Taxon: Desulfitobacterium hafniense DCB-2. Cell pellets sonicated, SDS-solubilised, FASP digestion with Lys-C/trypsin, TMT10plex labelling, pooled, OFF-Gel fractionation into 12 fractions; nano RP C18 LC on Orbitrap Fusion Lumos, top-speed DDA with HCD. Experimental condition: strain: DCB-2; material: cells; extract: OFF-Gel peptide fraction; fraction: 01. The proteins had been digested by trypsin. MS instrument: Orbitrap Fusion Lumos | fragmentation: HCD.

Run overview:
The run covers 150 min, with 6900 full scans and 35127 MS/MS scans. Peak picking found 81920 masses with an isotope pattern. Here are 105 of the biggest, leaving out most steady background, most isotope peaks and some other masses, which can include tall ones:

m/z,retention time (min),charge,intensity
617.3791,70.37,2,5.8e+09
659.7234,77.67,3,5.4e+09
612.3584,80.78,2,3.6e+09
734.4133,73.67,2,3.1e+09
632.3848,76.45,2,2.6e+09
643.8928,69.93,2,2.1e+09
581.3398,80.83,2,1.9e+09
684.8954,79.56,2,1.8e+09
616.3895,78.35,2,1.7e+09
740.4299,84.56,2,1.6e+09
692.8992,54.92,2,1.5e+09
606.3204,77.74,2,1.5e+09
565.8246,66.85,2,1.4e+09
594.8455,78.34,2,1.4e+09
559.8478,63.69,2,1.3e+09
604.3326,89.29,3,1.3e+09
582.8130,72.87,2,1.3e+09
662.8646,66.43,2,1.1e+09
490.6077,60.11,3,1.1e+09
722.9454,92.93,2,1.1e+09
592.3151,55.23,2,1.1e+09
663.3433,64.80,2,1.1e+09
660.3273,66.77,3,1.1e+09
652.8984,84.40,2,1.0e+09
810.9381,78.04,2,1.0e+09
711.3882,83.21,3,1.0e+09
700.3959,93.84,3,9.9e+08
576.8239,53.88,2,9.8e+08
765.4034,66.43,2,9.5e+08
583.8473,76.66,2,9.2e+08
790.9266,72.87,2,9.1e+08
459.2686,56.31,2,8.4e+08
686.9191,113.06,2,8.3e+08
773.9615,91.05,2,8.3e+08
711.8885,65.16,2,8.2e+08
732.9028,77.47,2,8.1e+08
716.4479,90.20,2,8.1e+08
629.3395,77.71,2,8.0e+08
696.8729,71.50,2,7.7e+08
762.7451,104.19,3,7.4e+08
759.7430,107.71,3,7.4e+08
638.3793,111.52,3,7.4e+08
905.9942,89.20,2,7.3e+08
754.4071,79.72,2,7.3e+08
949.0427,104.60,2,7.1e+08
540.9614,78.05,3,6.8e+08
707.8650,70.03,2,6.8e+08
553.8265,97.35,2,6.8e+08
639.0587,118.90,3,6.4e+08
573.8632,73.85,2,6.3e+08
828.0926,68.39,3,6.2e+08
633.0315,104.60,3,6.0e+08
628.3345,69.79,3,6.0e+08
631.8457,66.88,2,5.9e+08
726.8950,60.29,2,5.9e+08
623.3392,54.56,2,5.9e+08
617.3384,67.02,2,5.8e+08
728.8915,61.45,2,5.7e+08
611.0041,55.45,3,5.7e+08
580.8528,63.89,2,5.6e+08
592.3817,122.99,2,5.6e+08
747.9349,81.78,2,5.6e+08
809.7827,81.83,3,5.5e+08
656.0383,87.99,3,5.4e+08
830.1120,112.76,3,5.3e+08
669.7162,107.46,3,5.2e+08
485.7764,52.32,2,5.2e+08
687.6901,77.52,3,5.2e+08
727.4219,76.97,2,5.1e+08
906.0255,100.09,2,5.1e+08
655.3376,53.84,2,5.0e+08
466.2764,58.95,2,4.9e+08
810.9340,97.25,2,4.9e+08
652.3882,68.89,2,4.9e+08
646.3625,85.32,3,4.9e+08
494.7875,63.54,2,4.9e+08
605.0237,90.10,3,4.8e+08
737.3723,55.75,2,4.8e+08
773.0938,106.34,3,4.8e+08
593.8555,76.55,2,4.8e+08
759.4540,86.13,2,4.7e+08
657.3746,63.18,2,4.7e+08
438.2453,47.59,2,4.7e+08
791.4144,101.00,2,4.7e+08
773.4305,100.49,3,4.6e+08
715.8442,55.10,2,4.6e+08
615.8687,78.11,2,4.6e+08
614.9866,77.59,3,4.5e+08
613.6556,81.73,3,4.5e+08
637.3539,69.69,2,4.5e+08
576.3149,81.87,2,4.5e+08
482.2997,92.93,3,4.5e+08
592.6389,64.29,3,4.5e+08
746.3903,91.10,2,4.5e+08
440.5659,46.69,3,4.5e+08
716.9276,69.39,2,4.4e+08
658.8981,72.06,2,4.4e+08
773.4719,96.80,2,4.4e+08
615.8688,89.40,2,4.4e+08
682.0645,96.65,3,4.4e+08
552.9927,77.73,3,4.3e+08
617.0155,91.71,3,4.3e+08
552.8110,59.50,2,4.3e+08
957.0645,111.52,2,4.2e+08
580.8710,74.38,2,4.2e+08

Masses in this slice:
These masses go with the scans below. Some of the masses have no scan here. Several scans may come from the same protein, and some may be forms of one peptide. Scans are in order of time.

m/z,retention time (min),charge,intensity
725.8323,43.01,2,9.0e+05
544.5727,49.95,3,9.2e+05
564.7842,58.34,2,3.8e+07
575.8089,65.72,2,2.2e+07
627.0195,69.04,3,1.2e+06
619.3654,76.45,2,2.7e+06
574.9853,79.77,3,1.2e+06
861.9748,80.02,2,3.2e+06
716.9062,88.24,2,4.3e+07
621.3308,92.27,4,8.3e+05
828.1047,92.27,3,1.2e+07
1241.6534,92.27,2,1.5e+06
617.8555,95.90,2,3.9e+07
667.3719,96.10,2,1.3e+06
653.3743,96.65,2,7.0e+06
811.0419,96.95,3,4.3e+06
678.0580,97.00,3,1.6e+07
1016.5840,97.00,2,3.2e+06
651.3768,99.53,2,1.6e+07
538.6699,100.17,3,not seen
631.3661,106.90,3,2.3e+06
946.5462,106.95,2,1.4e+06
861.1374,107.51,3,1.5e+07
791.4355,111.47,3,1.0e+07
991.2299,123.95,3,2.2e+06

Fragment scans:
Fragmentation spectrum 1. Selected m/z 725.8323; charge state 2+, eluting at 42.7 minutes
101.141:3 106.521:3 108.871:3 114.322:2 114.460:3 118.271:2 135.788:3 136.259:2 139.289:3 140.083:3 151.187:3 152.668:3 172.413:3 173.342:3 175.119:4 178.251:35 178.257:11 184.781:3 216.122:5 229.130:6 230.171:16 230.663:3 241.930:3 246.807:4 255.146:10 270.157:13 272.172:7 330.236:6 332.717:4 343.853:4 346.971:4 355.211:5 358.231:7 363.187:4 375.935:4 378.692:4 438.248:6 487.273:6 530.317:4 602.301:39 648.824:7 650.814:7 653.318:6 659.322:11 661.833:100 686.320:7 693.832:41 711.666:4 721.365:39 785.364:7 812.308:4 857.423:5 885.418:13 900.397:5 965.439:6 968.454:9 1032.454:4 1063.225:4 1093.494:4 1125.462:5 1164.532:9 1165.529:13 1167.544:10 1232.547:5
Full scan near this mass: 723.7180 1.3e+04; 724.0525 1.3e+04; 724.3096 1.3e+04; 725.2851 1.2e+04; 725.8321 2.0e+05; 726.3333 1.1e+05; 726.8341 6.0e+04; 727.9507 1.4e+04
Proposed peptides:
1) [TMT6plex]-QEDGPEM[Oxidation]M[Oxidation]PR - 0.99
Matched peaks:
175.12	y1
230.17	cleaved tag
255.15	y2-NH3
272.17	y2
330.24	a1
355.21	y3-CH4SO
358.23	b1
487.27	b2
602.30	b3
659.32	b4
693.83	p-CH4SO++
785.36	y7-CH4SO
857.42	a6
885.42	b6
900.40	y8-CH4SO
968.45	b7-CH4SO
1032.45	b7

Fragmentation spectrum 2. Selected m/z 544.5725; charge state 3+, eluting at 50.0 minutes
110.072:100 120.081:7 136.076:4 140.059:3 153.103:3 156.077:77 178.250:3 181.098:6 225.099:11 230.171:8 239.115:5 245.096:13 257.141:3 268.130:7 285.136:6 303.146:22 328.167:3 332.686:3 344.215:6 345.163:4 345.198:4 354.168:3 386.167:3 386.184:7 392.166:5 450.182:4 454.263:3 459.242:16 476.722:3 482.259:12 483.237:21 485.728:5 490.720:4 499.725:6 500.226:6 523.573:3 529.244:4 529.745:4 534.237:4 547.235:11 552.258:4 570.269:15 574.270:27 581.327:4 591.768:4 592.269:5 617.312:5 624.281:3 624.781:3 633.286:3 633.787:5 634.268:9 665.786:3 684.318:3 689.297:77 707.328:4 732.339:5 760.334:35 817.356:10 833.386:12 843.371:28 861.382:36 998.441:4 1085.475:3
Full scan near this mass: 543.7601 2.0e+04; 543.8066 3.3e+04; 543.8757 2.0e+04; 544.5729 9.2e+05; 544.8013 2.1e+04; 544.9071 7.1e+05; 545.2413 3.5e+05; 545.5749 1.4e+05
Proposed peptides:
1) [TMT6plex]-NDDDATHSPM[Oxidation]FH - 0.99
Matched peaks:
110.07	immonium H
120.08	immonium F
156.08	y1
225.10	int. HS
230.17	cleaved tag
239.12	int. TH
245.10	int. PM[Oxidation]
285.14	y2-H2O
303.15	y2
344.22	b1
354.17	y6-CH4SO++
386.17	y6++
386.18	y3-CH4SO
392.17	int. PM[Oxidation]F
450.18	y3
459.24	b2
483.24	y4-CH4SO
490.72	b7-H2O++
499.73	b7++
500.23	b7++ M+1
534.24	b8-H2O++
547.24	y4
570.27	y5-CH4SO
574.27	b3
591.77	b9++
592.27	b9++ M+1
634.27	y5
689.30	b4
707.33	y6-CH4SO
732.34	a5
760.33	b5
833.39	a6
843.37	b6-H2O
861.38	b6
998.44	b7
1085.48	b8

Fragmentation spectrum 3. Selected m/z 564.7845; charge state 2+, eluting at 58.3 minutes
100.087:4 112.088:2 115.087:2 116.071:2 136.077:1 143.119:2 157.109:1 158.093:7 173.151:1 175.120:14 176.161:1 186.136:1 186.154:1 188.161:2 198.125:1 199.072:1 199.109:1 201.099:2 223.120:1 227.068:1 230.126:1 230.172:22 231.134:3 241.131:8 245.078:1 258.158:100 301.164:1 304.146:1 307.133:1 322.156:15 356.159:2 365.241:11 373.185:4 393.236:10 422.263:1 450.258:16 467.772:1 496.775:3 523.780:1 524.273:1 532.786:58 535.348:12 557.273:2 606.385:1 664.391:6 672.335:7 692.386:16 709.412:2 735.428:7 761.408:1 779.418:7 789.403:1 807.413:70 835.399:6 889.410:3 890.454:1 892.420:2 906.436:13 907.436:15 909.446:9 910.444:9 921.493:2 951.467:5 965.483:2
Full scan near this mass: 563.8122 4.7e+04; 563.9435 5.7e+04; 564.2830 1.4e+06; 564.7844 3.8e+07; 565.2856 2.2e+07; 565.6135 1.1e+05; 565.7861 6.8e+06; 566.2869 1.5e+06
Proposed peptides:
1) [TMT6plex]-YGIEDM[Oxidation]R - 0.98
Matched peaks:
112.09	immonium R-NH3
136.08	immonium Y
157.11	y1-H2O
158.09	y1-NH3
175.12	y1
230.17	cleaved tag
258.16	y2-CH4SO
304.15	y2-H2O
322.16	y2
365.24	a1
373.19	y3-CH4SO
393.24	b1
422.26	a2
450.26	b2
532.79	p-CH4SO++
535.35	a3
664.39	a4
672.34	y6-CH4SO
692.39	b4
779.42	a5
789.40	b5-H2O
807.41	b5
890.45	b6-CH4SO

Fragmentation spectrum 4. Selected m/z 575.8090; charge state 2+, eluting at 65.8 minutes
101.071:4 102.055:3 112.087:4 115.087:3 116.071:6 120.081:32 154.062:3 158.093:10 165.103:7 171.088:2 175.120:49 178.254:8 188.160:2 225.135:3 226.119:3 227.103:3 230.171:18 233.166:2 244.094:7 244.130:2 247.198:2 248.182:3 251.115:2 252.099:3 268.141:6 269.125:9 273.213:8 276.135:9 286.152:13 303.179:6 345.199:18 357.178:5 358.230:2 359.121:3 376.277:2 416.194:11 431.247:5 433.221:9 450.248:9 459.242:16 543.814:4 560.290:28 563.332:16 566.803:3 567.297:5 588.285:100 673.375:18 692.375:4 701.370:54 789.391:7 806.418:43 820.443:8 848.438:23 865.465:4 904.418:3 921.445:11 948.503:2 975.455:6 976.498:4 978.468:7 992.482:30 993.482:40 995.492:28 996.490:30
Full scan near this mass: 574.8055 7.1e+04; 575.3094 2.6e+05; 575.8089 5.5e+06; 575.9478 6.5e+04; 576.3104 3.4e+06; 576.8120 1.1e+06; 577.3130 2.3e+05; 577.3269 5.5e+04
Proposed peptides:
1) [TMT6plex]-DNEIFQR - 0.99
Matched peaks:
101.07	immonium Q
102.06	immonium E
112.09	immonium R-NH3
120.08	immonium F
158.09	y1-NH3
175.12	y1
230.17	cleaved tag
244.09	int. NE
276.14	int. FQ
286.15	y2-NH3
303.18	y2
345.20	b1
357.18	int. NEI
431.25	a2
433.22	y3-NH3
450.25	y3
459.24	b2
560.29	a3
563.33	y4
566.80	p-H2O++
567.30	p-NH3++
588.29	b3
673.38	a4
692.38	y5
701.37	b4
789.39	y6-NH3
806.42	y6
820.44	a5
848.44	b5
948.50	a6
976.50	b6

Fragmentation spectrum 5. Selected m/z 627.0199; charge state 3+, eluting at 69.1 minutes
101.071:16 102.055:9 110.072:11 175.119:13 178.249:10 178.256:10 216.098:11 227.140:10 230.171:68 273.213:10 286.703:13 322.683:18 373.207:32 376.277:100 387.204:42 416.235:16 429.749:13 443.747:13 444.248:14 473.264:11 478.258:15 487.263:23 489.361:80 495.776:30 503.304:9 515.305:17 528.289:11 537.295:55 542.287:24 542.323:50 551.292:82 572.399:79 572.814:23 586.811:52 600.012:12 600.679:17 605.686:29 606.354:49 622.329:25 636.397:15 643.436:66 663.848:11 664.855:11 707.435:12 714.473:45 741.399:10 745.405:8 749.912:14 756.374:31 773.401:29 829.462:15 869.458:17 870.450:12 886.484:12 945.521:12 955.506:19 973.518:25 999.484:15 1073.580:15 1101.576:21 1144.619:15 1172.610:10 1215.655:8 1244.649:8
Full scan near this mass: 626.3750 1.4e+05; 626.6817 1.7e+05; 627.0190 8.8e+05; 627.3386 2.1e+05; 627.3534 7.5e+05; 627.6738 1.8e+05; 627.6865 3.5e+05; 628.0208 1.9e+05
Proposed peptides:
1) [TMT6plex]-REEELSQAAM[Oxidation]LK[TMT6plex] - 0.99
Matched peaks:
101.07	immonium Q
102.06	immonium E
216.10	int. SQ
230.17	cleaved tag
322.68	b3++
376.28	y1
387.20	b4++
443.75	b5++
444.25	b5++ M+1
478.26	b6-H2O++
487.26	b6++
489.36	y2
542.29	b7-H2O++
551.29	b7++
572.40	y3-CH4SO
586.81	b8++
605.69	p-CH4SO+++
622.33	b9++
636.40	y3
643.44	y4-CH4SO
707.44	y4
714.47	y5-CH4SO
745.41	a4
756.37	b4-NH3
773.40	b4
869.46	b5-NH3
886.48	b5
945.52	a6
955.51	b6-H2O
973.52	b6
1073.58	a7
1101.58	b7
1144.62	a8
1172.61	b8

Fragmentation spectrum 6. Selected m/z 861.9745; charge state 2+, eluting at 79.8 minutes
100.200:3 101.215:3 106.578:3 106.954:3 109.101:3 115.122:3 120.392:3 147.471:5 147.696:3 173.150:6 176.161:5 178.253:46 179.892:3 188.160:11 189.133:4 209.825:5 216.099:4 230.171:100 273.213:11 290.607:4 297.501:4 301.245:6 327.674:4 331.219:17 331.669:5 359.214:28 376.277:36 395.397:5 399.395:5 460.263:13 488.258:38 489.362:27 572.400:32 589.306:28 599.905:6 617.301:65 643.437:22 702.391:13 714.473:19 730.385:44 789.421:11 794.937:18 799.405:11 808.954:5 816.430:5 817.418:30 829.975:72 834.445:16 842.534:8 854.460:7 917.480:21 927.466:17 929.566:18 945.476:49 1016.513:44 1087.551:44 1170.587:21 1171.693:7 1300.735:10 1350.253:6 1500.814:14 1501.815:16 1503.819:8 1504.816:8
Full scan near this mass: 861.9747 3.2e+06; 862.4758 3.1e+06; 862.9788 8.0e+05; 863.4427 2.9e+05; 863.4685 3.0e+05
Compared with scan 5, this peptide measures about 156.10 Da lighter. Shared peaks include scan 5's y1 and y2. Moved by the same mass: that scan's b4 to 617.30 (b3 here), b5 to 730.39 (b4 here), b6 to 817.42 (b5 here), b7 to 945.48 (b6 here), b8 to 1016.51 (b7 here).
Proposed peptides:
1) [TMT6plex]-EEELSQAAM[Oxidation]LK[TMT6plex] - 0.99
Matched peaks:
216.10	int. SQ
230.17	cleaved tag
331.22	a1
359.21	b1
376.28	y1
460.26	a2
488.26	b2
489.36	y2
572.40	y3-CH4SO
589.31	a3
617.30	b3
643.44	y4-CH4SO
702.39	a4
714.47	y5-CH4SO
730.39	b4
789.42	a5
799.41	b5-H2O
817.42	b5
829.98	p-CH4SO++
842.53	y6-CH4SO
917.48	a6
927.47	b6-H2O
929.57	y7-CH4SO
945.48	b6
1016.51	b7
1087.55	b8
1170.59	b9-CH4SO
1171.69	y9-CH4SO
1300.74	y10-CH4SO

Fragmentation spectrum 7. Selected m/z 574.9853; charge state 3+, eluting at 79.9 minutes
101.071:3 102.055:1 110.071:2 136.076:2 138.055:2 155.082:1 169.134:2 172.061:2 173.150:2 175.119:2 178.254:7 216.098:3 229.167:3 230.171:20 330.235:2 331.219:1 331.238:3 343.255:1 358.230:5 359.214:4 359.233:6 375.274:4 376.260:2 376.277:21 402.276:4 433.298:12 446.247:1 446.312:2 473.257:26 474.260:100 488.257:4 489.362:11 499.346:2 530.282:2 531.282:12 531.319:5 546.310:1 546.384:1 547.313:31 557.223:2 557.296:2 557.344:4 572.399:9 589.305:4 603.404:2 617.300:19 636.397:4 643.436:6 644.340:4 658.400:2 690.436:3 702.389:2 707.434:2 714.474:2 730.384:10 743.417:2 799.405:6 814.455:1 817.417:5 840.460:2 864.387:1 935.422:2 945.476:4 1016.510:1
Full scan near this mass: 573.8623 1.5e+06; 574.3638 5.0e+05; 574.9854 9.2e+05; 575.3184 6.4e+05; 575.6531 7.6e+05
The same neutral mass as scan 6, in a different charge state and at about the same time. The peaks in common include that scan's b2, b3, b4, b5, b6, b7, y1 and y2.
Proposed peptides:
1) [TMT6plex]-EEELSQAAM[Oxidation]LK[TMT6plex] - 0.99
Matched peaks:
101.07	immonium Q
102.06	immonium E
230.17	cleaved tag
331.22	a1
359.21	b1
376.28	y1
488.26	b2
489.36	y2
572.40	y3-CH4SO
589.31	a3
617.30	b3
636.40	y3
643.44	y4-CH4SO
702.39	a4
707.43	y4
714.47	y5-CH4SO
730.38	b4
799.41	b5-H2O
817.42	b5
945.48	b6
1016.51	b7

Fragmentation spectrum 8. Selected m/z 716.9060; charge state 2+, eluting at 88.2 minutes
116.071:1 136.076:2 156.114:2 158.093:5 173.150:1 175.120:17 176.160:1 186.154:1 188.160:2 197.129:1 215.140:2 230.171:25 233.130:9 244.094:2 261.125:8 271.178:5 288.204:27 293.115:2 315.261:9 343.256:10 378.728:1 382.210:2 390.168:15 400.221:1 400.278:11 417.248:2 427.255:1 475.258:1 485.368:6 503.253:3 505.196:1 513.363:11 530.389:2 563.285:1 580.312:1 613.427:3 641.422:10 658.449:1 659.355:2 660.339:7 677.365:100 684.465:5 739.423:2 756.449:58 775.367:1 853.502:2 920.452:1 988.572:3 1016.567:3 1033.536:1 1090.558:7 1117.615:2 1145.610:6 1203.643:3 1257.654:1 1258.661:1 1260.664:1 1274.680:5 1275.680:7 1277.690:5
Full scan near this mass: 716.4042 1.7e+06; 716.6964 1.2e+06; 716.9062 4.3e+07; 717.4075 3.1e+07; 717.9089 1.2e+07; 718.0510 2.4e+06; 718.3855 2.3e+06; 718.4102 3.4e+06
Proposed peptides:
1) [TMT6plex]-LGLQDPYEIR - 0.99
Matched peaks:
136.08	immonium Y
158.09	y1-NH3
175.12	y1
230.17	cleaved tag
233.13	int. PY-CO
244.09	int. QD
261.13	int. PY
271.18	y2-NH3
288.20	y2
293.12	int. YE
315.26	a1
343.26	b1
390.17	int. PYE
400.22	y3-NH3
400.28	b2
417.25	y3
485.37	a3
503.25	int. PYEI
505.20	int. DPYE
513.36	b3
563.29	y4-NH3
580.31	y4
613.43	a4
641.42	b4
659.36	y5-H2O
660.34	y5-NH3
677.37	y5
739.42	b5-NH3
756.45	b5
775.37	y6-NH3
853.50	b6
920.45	y7
988.57	a7
1016.57	b7
1033.54	y8
1090.56	y9
1117.62	a8
1145.61	b8

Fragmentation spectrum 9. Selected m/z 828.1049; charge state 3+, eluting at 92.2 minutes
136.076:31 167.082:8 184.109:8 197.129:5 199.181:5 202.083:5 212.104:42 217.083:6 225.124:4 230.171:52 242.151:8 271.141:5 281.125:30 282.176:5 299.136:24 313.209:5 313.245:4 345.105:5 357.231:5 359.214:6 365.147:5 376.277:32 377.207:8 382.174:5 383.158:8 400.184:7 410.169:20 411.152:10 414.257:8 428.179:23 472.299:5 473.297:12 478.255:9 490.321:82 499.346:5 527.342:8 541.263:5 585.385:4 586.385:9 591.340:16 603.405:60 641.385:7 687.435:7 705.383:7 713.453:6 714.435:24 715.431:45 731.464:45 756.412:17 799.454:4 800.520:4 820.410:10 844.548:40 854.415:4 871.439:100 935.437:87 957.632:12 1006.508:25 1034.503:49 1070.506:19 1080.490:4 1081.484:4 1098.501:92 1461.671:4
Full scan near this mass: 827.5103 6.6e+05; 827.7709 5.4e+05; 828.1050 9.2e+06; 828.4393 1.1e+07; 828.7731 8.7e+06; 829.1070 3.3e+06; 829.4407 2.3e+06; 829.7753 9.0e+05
Proposed peptides:
1) [TMT6plex]-M[Oxidation]TINDDYPNSEIIQLNK[TMT6plex] - 0.99
Matched peaks:
136.08	immonium Y
184.11	int. PN-CO
202.08	int. NS
212.10	int. PN
217.08	int. SE
230.17	cleaved tag
242.15	int. IQ
281.13	int. PNS-H2O
299.14	int. PNS
345.11	int. NDD
376.28	y1
377.21	b1
414.26	b2-CH4SO
428.18	int. PNSE
473.30	y2-NH3
478.26	b2
490.32	y2
527.34	b3-CH4SO
541.26	int. PNSEI
586.39	y3-NH3
591.34	b3
603.41	y3
641.39	b4-CH4SO
705.38	b4
713.45	y4-H2O
714.44	y4-NH3
731.46	y4
756.41	b5-CH4SO
820.41	b5
844.55	y5
871.44	b6-CH4SO
935.44	b6
957.63	y6
1034.50	b7-CH4SO
1070.51	a7
1080.49	b7-H2O
1081.48	b7-NH3
1098.50	b7
1461.67	b11-CH4SO

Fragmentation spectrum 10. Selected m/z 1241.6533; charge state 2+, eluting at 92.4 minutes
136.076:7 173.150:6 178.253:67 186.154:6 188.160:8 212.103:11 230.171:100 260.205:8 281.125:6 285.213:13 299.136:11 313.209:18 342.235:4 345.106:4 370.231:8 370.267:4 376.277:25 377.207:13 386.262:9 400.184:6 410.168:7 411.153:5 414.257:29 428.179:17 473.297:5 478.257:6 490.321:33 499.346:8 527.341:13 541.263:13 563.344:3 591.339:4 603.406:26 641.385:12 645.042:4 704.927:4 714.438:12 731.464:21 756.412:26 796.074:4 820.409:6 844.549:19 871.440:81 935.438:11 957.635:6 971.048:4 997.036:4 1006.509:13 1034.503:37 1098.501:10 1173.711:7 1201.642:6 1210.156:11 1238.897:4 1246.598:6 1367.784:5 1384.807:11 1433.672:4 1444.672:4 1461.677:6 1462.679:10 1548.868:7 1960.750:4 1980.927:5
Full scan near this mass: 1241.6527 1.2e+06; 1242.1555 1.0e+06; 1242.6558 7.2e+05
The same neutral mass as scan 9, in a different charge state and at about the same time. Recurring here: scan 9's b6, b7, y1, y2, y3, y4, y5 and y6.
Proposed peptides:
1) [TMT6plex]-M[Oxidation]TINDDYPNSEIIQLNK[TMT6plex] - 0.99
Matched peaks:
136.08	immonium Y
230.17	cleaved tag
281.13	int. PNS-H2O
299.14	int. PNS
345.11	int. NDD
376.28	y1
377.21	b1
414.26	b2-CH4SO
428.18	int. PNSE
473.30	y2-NH3
478.26	b2
490.32	y2
527.34	b3-CH4SO
541.26	int. PNSEI
563.34	a3
591.34	b3
603.41	y3
641.39	b4-CH4SO
714.44	y4-NH3
731.46	y4
756.41	b5-CH4SO
820.41	b5
844.55	y5
871.44	b6-CH4SO
935.44	b6
957.64	y6
1034.50	b7-CH4SO
1098.50	b7
1173.71	y8
1367.78	y10-NH3
1384.81	y10
1461.68	b11-CH4SO
1462.68	b11-CH4SO M+1

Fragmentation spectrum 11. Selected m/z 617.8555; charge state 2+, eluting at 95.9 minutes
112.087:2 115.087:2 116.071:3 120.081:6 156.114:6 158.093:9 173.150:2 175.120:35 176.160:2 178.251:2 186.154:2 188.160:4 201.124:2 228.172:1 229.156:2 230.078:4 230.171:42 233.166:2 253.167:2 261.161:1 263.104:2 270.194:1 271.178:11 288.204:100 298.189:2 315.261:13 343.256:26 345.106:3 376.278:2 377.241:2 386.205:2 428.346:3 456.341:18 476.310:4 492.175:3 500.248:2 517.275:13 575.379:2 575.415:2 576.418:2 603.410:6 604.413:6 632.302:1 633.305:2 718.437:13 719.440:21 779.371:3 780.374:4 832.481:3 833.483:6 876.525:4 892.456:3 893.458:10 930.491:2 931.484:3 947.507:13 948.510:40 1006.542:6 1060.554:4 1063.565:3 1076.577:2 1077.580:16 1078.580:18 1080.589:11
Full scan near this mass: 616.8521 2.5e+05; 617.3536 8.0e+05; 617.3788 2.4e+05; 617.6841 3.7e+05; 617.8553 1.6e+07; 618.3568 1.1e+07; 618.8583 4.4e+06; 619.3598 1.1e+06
Proposed peptides:
1) [TMT6plex]-LLFDNDLR - 0.99
Matched peaks:
112.09	immonium R-NH3
120.08	immonium F
158.09	y1-NH3
175.12	y1
230.08	int. DN
230.17	cleaved tag
233.17	int. LF-CO
261.16	int. LF
263.10	int. FD
270.19	y2-H2O
271.18	y2-NH3
288.20	y2
315.26	a1
343.26	b1
345.11	int. DND
386.21	y3-NH3
428.35	a2
456.34	b2
492.18	int. FDND
500.25	y4-NH3
517.28	y4
575.42	a3
603.41	b3
632.30	y5
718.44	b4
779.37	y6
832.48	b5
892.46	y7
947.51	b6

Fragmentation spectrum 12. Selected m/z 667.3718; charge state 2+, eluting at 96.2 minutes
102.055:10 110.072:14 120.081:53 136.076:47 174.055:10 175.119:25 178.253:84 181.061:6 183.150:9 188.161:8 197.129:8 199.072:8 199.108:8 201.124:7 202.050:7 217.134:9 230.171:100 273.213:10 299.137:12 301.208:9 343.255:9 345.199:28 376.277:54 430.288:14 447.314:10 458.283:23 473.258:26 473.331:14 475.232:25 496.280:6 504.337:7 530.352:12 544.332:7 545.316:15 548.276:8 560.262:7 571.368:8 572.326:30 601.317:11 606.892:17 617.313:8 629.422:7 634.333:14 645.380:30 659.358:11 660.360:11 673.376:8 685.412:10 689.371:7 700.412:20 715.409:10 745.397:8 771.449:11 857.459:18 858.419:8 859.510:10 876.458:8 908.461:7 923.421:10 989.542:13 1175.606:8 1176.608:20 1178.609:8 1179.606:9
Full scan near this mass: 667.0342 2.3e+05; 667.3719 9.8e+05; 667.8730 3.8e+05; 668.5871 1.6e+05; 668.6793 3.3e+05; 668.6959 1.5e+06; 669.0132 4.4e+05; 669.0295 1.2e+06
Proposed peptides:
1) [TMT6plex]-DILEAAW[Dioxidation]VR - 0.90
Matched peaks:
102.06	immonium E
175.12	y1
230.17	cleaved tag
345.20	b1
430.29	a2
458.28	b2
475.23	y3-NH3
571.37	b3
617.31	y5-NH3
634.33	y5
700.41	b4
771.45	b5
876.46	y7
989.54	y8

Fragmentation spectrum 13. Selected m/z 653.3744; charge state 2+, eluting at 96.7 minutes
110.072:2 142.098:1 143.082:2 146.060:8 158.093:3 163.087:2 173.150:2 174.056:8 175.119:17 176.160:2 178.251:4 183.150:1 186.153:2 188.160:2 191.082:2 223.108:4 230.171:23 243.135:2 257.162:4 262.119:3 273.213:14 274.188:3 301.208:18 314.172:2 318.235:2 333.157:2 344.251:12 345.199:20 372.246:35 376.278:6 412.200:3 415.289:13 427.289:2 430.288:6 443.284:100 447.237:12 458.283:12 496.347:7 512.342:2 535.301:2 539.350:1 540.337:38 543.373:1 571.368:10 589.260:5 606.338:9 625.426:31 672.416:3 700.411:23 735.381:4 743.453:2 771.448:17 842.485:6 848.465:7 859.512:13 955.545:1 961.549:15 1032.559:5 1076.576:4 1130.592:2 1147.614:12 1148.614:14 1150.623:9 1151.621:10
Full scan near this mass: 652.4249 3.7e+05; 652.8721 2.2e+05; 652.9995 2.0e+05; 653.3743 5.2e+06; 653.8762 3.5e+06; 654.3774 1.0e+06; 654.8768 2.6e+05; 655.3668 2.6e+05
Compared with scan 12, this peptide measures about 27.99 Da lighter. Shared peaks include that scan's b1, b2, b3, b4, b5 and y1. Moved by the same mass: scan 12's y5 to 606.34, y7 to 848.47, y8 to 961.55.
Proposed peptides:
1) [TMT6plex]-DILEAAW[Trp->Kynurenin]VR - 0.90
Matched peaks:
158.09	y1-NH3
175.12	y1
230.17	cleaved tag
257.16	y2-NH3
274.19	y2
314.17	int. LEA
333.16	int. AAW[Trp->Kynurenin]
345.20	b1
430.29	a2
447.24	y3-NH3
458.28	b2
535.30	y4
543.37	a3
571.37	b3
606.34	y5
672.42	a4
700.41	b4
735.38	y6
743.45	a5
771.45	b5
842.49	b6
848.47	y7
961.55	y8
1032.56	b7

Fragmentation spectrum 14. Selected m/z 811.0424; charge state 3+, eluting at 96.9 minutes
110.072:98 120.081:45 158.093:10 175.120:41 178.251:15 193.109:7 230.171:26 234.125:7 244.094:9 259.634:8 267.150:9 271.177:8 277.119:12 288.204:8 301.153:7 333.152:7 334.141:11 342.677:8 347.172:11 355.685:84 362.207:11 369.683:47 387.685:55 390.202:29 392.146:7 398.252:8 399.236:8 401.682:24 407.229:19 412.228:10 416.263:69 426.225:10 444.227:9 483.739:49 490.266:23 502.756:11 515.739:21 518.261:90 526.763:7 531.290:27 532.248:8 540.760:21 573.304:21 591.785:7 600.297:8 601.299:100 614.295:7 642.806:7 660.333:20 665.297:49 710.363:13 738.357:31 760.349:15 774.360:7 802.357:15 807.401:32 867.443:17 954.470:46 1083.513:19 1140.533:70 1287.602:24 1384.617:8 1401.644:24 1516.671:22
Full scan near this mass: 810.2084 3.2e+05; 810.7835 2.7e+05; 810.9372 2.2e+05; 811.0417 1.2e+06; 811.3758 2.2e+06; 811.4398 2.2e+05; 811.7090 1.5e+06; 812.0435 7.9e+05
Proposed peptides:
1) [TMT6plex]-C[Carbamidomethyl]QM[Oxidation]HLDNFGEFFEDQIR - 0.99
Matched peaks:
110.07	immonium H
120.08	immonium F
158.09	y1-NH3
175.12	y1
230.17	cleaved tag
244.09	int. DQ
271.18	y2-NH3
277.12	int. EF
288.20	y2
334.14	int. FGE
362.21	a1
390.20	b1
392.15	int. FED
398.25	y3-H2O
399.24	y3-NH3
401.68	b4++
416.26	y3
490.27	a2
515.74	b6++
518.26	b2
531.29	y4
601.30	b3-CH4SO
660.33	y5
665.30	b3
738.36	b4-CH4SO
774.36	a4
802.36	b4
807.40	y6
954.47	y7
1083.51	y8
1140.53	y9
1287.60	y10
1384.62	y11-NH3
1401.64	y11
1516.67	y12

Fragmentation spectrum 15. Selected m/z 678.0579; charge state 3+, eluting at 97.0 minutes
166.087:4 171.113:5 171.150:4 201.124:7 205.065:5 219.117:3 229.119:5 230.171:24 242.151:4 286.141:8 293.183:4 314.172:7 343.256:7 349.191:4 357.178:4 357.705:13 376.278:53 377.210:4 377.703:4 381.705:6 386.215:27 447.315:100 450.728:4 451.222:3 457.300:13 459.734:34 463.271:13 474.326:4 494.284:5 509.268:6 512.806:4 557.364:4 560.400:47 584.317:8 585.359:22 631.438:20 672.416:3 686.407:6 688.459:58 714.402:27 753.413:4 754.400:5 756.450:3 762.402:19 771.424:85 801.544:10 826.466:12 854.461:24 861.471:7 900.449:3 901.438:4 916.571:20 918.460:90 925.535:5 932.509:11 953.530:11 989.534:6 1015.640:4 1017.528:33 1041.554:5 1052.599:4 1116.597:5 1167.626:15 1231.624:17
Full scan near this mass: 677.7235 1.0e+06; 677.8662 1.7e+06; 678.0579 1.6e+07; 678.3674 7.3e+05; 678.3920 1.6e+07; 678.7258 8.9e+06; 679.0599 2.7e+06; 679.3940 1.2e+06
Proposed peptides:
1) [TMT6plex]-LNQEGM[Oxidation]VVDLGAIAK[TMT6plex] - 0.99
Matched peaks:
171.11	int. LG
201.12	int. DL-CO
205.07	int. GM[Oxidation]
229.12	int. DL
230.17	cleaved tag
242.15	int. LGA
286.14	int. DLG
314.17	int. VVD
343.26	b1
357.18	int. DLGA
376.28	y1
447.32	y2
457.30	b2
557.36	a3
560.40	y3
585.36	b3
631.44	y4
686.41	a4
688.46	y5
714.40	b4
753.41	b5-H2O
754.40	b5-NH3
771.42	b5
801.54	y6
854.46	b6-CH4SO
900.45	b6-H2O
901.44	b6-NH3
916.57	y7
918.46	b6
953.53	b7-CH4SO
989.53	a7
1015.64	y8
1017.53	b7
1052.60	b8-CH4SO
1116.60	b8
1167.63	b9-CH4SO
1231.62	b9

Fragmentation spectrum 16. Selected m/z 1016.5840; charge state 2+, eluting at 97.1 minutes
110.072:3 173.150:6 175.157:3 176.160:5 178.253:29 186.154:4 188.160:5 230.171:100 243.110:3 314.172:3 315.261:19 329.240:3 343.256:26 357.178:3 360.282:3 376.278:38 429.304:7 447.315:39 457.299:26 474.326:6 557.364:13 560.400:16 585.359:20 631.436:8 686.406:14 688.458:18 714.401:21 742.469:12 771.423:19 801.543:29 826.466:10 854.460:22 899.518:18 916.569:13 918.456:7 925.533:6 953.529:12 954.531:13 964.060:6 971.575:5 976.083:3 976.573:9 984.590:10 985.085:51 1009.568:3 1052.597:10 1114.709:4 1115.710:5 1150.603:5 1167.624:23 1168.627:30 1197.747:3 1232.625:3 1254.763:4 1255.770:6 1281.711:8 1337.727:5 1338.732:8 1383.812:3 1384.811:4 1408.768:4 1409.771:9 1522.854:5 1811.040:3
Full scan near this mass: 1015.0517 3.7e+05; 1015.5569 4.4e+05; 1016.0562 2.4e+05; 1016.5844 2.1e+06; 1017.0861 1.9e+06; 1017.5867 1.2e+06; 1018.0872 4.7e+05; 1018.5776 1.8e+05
Same neutral mass as scan 15, in a different charge state and at about the same time. Recurring here: that scan's b6, y1, y2, y3, y4, y5, y6 and y7.
Proposed peptides:
1) [TMT6plex]-LNQEGM[Oxidation]VVDLGAIAK[TMT6plex] - 0.99
Matched peaks:
230.17	cleaved tag
314.17	int. VVD
315.26	a1
343.26	b1
357.18	int. DLGA
376.28	y1
429.30	a2
447.32	y2
457.30	b2
557.36	a3
560.40	y3
585.36	b3
631.44	y4
686.41	a4
688.46	y5
714.40	b4
771.42	b5
801.54	y6
854.46	b6-CH4SO
916.57	y7
918.46	b6
953.53	b7-CH4SO
954.53	b7-CH4SO M+1
984.59	p-CH4SO++
1052.60	b8-CH4SO
1114.71	y9
1115.71	y9 M+1
1167.62	b9-CH4SO
1168.63	b9-CH4SO M+1
1197.75	y10-CH4SO
1254.76	y11-CH4SO
1255.77	y11-CH4SO M+1
1337.73	b11-CH4SO
1338.73	b11-CH4SO M+1
1383.81	y12-CH4SO
1384.81	y12-CH4SO M+1
1408.77	b12-CH4SO

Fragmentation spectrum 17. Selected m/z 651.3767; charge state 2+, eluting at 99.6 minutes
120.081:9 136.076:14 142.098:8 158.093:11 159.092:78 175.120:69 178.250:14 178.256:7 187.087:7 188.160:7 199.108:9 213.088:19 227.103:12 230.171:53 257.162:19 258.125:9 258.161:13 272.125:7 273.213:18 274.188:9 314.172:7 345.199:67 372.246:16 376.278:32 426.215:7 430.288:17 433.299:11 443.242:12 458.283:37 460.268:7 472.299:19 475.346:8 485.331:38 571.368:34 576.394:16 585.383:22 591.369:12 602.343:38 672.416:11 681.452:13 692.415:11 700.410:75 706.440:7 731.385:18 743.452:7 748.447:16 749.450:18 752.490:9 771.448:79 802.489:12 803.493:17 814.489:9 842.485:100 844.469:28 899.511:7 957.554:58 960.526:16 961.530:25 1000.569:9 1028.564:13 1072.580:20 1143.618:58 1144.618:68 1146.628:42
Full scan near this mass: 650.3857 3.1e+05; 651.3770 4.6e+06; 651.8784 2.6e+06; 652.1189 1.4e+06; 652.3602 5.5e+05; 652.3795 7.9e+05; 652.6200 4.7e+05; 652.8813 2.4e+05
Relative to scan 13, the neutral mass is about 4.00 Da lighter. Shared peaks include scan 13's b1, b2, b3, b4, b5, b6, y1 and y2. Shifted by that mass: that scan's b7 to 1028.56, y5 to 602.34, y6 to 731.39, y7 to 844.47, y8 to 957.55.
Proposed peptides:
1) [TMT6plex]-DILEAAWVR - 0.99
Matched peaks:
158.09	y1-NH3
159.09	immonium W
175.12	y1
230.17	cleaved tag
257.16	y2-NH3
258.13	int. AW
272.13	int. EAA
274.19	y2
314.17	int. LEA
345.20	b1
430.29	a2
443.24	y3-NH3
458.28	b2
460.27	y3
571.37	b3
602.34	y5
672.42	a4
700.41	b4
731.39	y6
743.45	a5
771.45	b5
814.49	a6
842.49	b6
844.47	y7
957.55	y8
1000.57	a7
1028.56	b7

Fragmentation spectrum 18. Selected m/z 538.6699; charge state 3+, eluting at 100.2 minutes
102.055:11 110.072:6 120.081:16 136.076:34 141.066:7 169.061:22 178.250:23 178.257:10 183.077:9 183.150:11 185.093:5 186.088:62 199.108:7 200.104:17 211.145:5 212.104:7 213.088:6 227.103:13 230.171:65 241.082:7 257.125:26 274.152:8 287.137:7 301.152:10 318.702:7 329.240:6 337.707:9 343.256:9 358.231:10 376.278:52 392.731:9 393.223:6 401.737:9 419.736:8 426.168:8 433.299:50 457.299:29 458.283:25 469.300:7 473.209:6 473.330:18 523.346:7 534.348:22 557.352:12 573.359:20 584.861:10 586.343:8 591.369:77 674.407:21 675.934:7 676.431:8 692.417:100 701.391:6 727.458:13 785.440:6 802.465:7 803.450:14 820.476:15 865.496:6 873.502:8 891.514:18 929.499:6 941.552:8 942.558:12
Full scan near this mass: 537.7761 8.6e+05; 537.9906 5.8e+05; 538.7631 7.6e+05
Proposed peptides:
1) [TMT6plex]-VIDLGVDVTPK[TMT6plex] - 0.90
Matched peaks:
230.17	cleaved tag
329.24	b1
376.28	y1
473.33	y2
557.35	b3
727.46	b5
941.55	b7

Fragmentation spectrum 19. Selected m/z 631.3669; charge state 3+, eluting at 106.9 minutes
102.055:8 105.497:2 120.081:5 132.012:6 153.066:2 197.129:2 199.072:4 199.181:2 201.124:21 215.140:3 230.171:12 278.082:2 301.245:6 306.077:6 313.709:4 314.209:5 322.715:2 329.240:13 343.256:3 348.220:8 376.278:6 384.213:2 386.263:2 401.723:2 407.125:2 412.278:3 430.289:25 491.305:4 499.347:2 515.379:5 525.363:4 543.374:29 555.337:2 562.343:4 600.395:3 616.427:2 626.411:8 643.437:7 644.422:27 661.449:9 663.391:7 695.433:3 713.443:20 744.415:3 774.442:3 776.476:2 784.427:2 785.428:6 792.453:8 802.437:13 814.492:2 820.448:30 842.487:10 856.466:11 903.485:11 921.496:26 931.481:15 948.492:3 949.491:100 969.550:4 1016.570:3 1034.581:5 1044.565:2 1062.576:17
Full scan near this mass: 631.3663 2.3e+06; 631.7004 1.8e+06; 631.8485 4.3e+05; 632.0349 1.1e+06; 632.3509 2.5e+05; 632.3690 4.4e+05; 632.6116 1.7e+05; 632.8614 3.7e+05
Proposed peptides:
1) [TMT6plex]-IPDTEAIFITADK[TMT6plex] - 0.90
Matched peaks:
102.06	immonium E
120.08	immonium F
230.17	cleaved tag
343.26	b1
376.28	y1
491.31	y2
555.34	b3
562.34	y3
663.39	y4
776.48	y5
785.43	b5
856.47	b6
969.55	b7

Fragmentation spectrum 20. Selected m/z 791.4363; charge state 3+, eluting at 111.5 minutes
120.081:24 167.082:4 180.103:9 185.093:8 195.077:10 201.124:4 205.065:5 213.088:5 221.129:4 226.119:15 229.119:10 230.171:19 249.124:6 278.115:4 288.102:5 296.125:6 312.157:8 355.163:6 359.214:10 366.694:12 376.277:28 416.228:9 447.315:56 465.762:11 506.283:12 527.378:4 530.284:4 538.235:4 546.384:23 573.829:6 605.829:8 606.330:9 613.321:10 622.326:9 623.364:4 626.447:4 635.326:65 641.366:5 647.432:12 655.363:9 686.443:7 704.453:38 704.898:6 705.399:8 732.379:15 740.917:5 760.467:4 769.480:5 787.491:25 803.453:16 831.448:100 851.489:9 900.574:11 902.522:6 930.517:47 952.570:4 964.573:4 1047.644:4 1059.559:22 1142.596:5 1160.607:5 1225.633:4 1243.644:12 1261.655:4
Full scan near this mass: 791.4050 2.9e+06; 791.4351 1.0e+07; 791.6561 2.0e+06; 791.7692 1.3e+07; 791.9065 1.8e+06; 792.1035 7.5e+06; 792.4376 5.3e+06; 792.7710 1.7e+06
Proposed peptides:
1) [TMT6plex]-EFEPVVETTFLM[Oxidation]GTVAK[TMT6plex] - 0.99
Matched peaks:
120.08	immonium F
201.12	int. TV
205.07	int. M[Oxidation]G
221.13	int. TF-CO
229.12	int. VE
230.17	cleaved tag
249.12	int. TF
359.21	b1
376.28	y1
447.32	y2
506.28	b2
546.38	y3
635.33	b3
647.43	y4
686.44	y5-H2O
704.45	y5
732.38	b4
787.49	y6-CH4SO
803.45	a5
831.45	b5
851.49	y6
900.57	y7-CH4SO
902.52	a6
930.52	b6
964.57	y7
1047.64	y8-CH4SO
1059.56	b7
1142.60	b8-H2O
1160.61	b8
1243.64	b9-H2O
1261.66	b9

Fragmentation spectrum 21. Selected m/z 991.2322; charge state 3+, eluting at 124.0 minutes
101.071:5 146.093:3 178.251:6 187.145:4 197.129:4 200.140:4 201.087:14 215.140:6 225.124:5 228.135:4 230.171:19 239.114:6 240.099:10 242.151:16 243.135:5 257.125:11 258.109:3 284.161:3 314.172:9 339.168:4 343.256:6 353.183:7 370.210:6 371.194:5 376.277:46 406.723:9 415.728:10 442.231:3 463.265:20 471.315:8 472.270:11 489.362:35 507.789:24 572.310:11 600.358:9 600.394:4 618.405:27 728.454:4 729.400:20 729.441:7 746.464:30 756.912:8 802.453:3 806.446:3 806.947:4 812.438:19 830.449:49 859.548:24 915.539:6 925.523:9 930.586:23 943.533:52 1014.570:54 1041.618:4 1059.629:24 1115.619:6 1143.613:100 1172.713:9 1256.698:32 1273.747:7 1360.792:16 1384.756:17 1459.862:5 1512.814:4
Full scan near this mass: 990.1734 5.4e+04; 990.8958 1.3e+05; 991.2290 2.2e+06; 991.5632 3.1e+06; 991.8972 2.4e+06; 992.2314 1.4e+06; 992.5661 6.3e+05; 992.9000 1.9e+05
Proposed peptides:
1) [TMT6plex]-IQEETLAELQQVSTLEALQELK[TMT6plex] - 0.99
Matched peaks:
101.07	immonium Q
187.15	int. TL-CO
197.13	int. TL-H2O
200.14	int. QV-CO
201.09	int. AE
215.14	int. TL
225.12	int. EL-H2O
228.14	int. QV
230.17	cleaved tag
240.10	int. QE-H2O
242.15	int. LQ
243.14	int. EL
257.13	int. QQ
258.11	int. QE
314.17	int. LAE
343.26	b1
353.18	int. ELQ-H2O
370.21	int. LQQ
371.19	int. ELQ
376.28	y1
442.23	int. AELQ
471.32	b2
489.36	y2
600.36	b3
600.39	y3-H2O
618.41	y3
728.45	y4-H2O
729.40	b4
729.44	y4-NH3
746.46	y4
802.45	a5
812.44	b5-H2O
830.45	b5
859.55	y5
915.54	a6
925.52	b6-H2O
930.59	y6
943.53	b6
1014.57	b7
1041.62	y7-H2O
1059.63	y7
1115.62	a8
1143.61	b8
1172.71	y8
1256.70	b9
1360.79	y10
1384.76	b10
1459.86	y11
1512.81	b11

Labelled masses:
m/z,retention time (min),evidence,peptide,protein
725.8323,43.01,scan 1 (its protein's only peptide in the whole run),[TMT6plex]-QEDGPEM[Oxidation]M[Oxidation]PR,CAAX prenyl protease 2/Lysostaphin resistance protein A-like domain-containing protein (Q24V95) (rests on one peptide)
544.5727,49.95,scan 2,[TMT6plex]-NDDDATHSPM[Oxidation]FH,pheS
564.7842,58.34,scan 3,[TMT6plex]-YGIEDM[Oxidation]R,pheS
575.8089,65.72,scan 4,[TMT6plex]-DNEIFQR,FAD:protein FMN transferase (B8FP31)
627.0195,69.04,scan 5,[TMT6plex]-REEELSQAAM[Oxidation]LK[TMT6plex],pheS
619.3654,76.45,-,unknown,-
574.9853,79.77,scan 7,[TMT6plex]-EEELSQAAM[Oxidation]LK[TMT6plex],pheS
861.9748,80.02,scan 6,[TMT6plex]-EEELSQAAM[Oxidation]LK[TMT6plex],pheS
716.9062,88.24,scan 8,[TMT6plex]-LGLQDPYEIR,FAD:protein FMN transferase (B8FP31)
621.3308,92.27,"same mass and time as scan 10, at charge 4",[TMT6plex]-M[Oxidation]TINDDYPNSEIIQLNK[TMT6plex],FAD:protein FMN transferase (B8FP31)
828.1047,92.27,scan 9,[TMT6plex]-M[Oxidation]TINDDYPNSEIIQLNK[TMT6plex],FAD:protein FMN transferase (B8FP31)
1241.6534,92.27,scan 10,[TMT6plex]-M[Oxidation]TINDDYPNSEIIQLNK[TMT6plex],FAD:protein FMN transferase (B8FP31)
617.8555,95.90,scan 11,[TMT6plex]-LLFDNDLR,pheS
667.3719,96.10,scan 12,[TMT6plex]-DILEAAW[Dioxidation]VR,pheS
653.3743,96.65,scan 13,[TMT6plex]-DILEAAW[Trp->Kynurenin]VR,pheS
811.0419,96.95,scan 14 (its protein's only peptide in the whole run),[TMT6plex]-C[Carbamidomethyl]QM[Oxidation]HLDNFGEFFEDQIR,Cobalamin synthesis protein P47K (B8FY10) (rests on one peptide)
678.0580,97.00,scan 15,[TMT6plex]-LNQEGM[Oxidation]VVDLGAIAK[TMT6plex],FAD:protein FMN transferase (B8FP31)
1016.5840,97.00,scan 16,[TMT6plex]-LNQEGM[Oxidation]VVDLGAIAK[TMT6plex],FAD:protein FMN transferase (B8FP31)
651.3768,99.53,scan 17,[TMT6plex]-DILEAAWVR,pheS
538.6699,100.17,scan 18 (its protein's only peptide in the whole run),[TMT6plex]-VIDLGVDVTPK[TMT6plex],Cobalamin B12-binding domain protein (B8FUQ6) (rests on one peptide)
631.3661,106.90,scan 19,[TMT6plex]-IPDTEAIFITADK[TMT6plex],FAD:protein FMN transferase (B8FP31)
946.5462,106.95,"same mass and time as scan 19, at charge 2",[TMT6plex]-IPDTEAIFITADK[TMT6plex],FAD:protein FMN transferase (B8FP31)
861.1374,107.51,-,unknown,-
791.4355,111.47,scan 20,[TMT6plex]-EFEPVVETTFLM[Oxidation]GTVAK[TMT6plex],FAD:protein FMN transferase (B8FP31)
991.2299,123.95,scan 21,[TMT6plex]-IQEETLAELQQVSTLEALQELK[TMT6plex],pheS

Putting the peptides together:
- Scans 2, 3, 5, 6, 7, 11, 12, 13, 17 and 21: 7 peptides of Phenylalanine--tRNA ligase alpha subunit (pheS, B8G0L8). These scans cover residues 8-29, 66-86, 199-210 and 321-335 of its 340 residues.
- Scans 4, 8, 9, 10, 15, 16, 19 and 20: 6 peptides of FAD:protein FMN transferase (Dhaf_1504, B8FP31). These scans cover residues 38-54, 63-69, 81-97, 177-191, 232-241 and 323-335 of its 366 residues.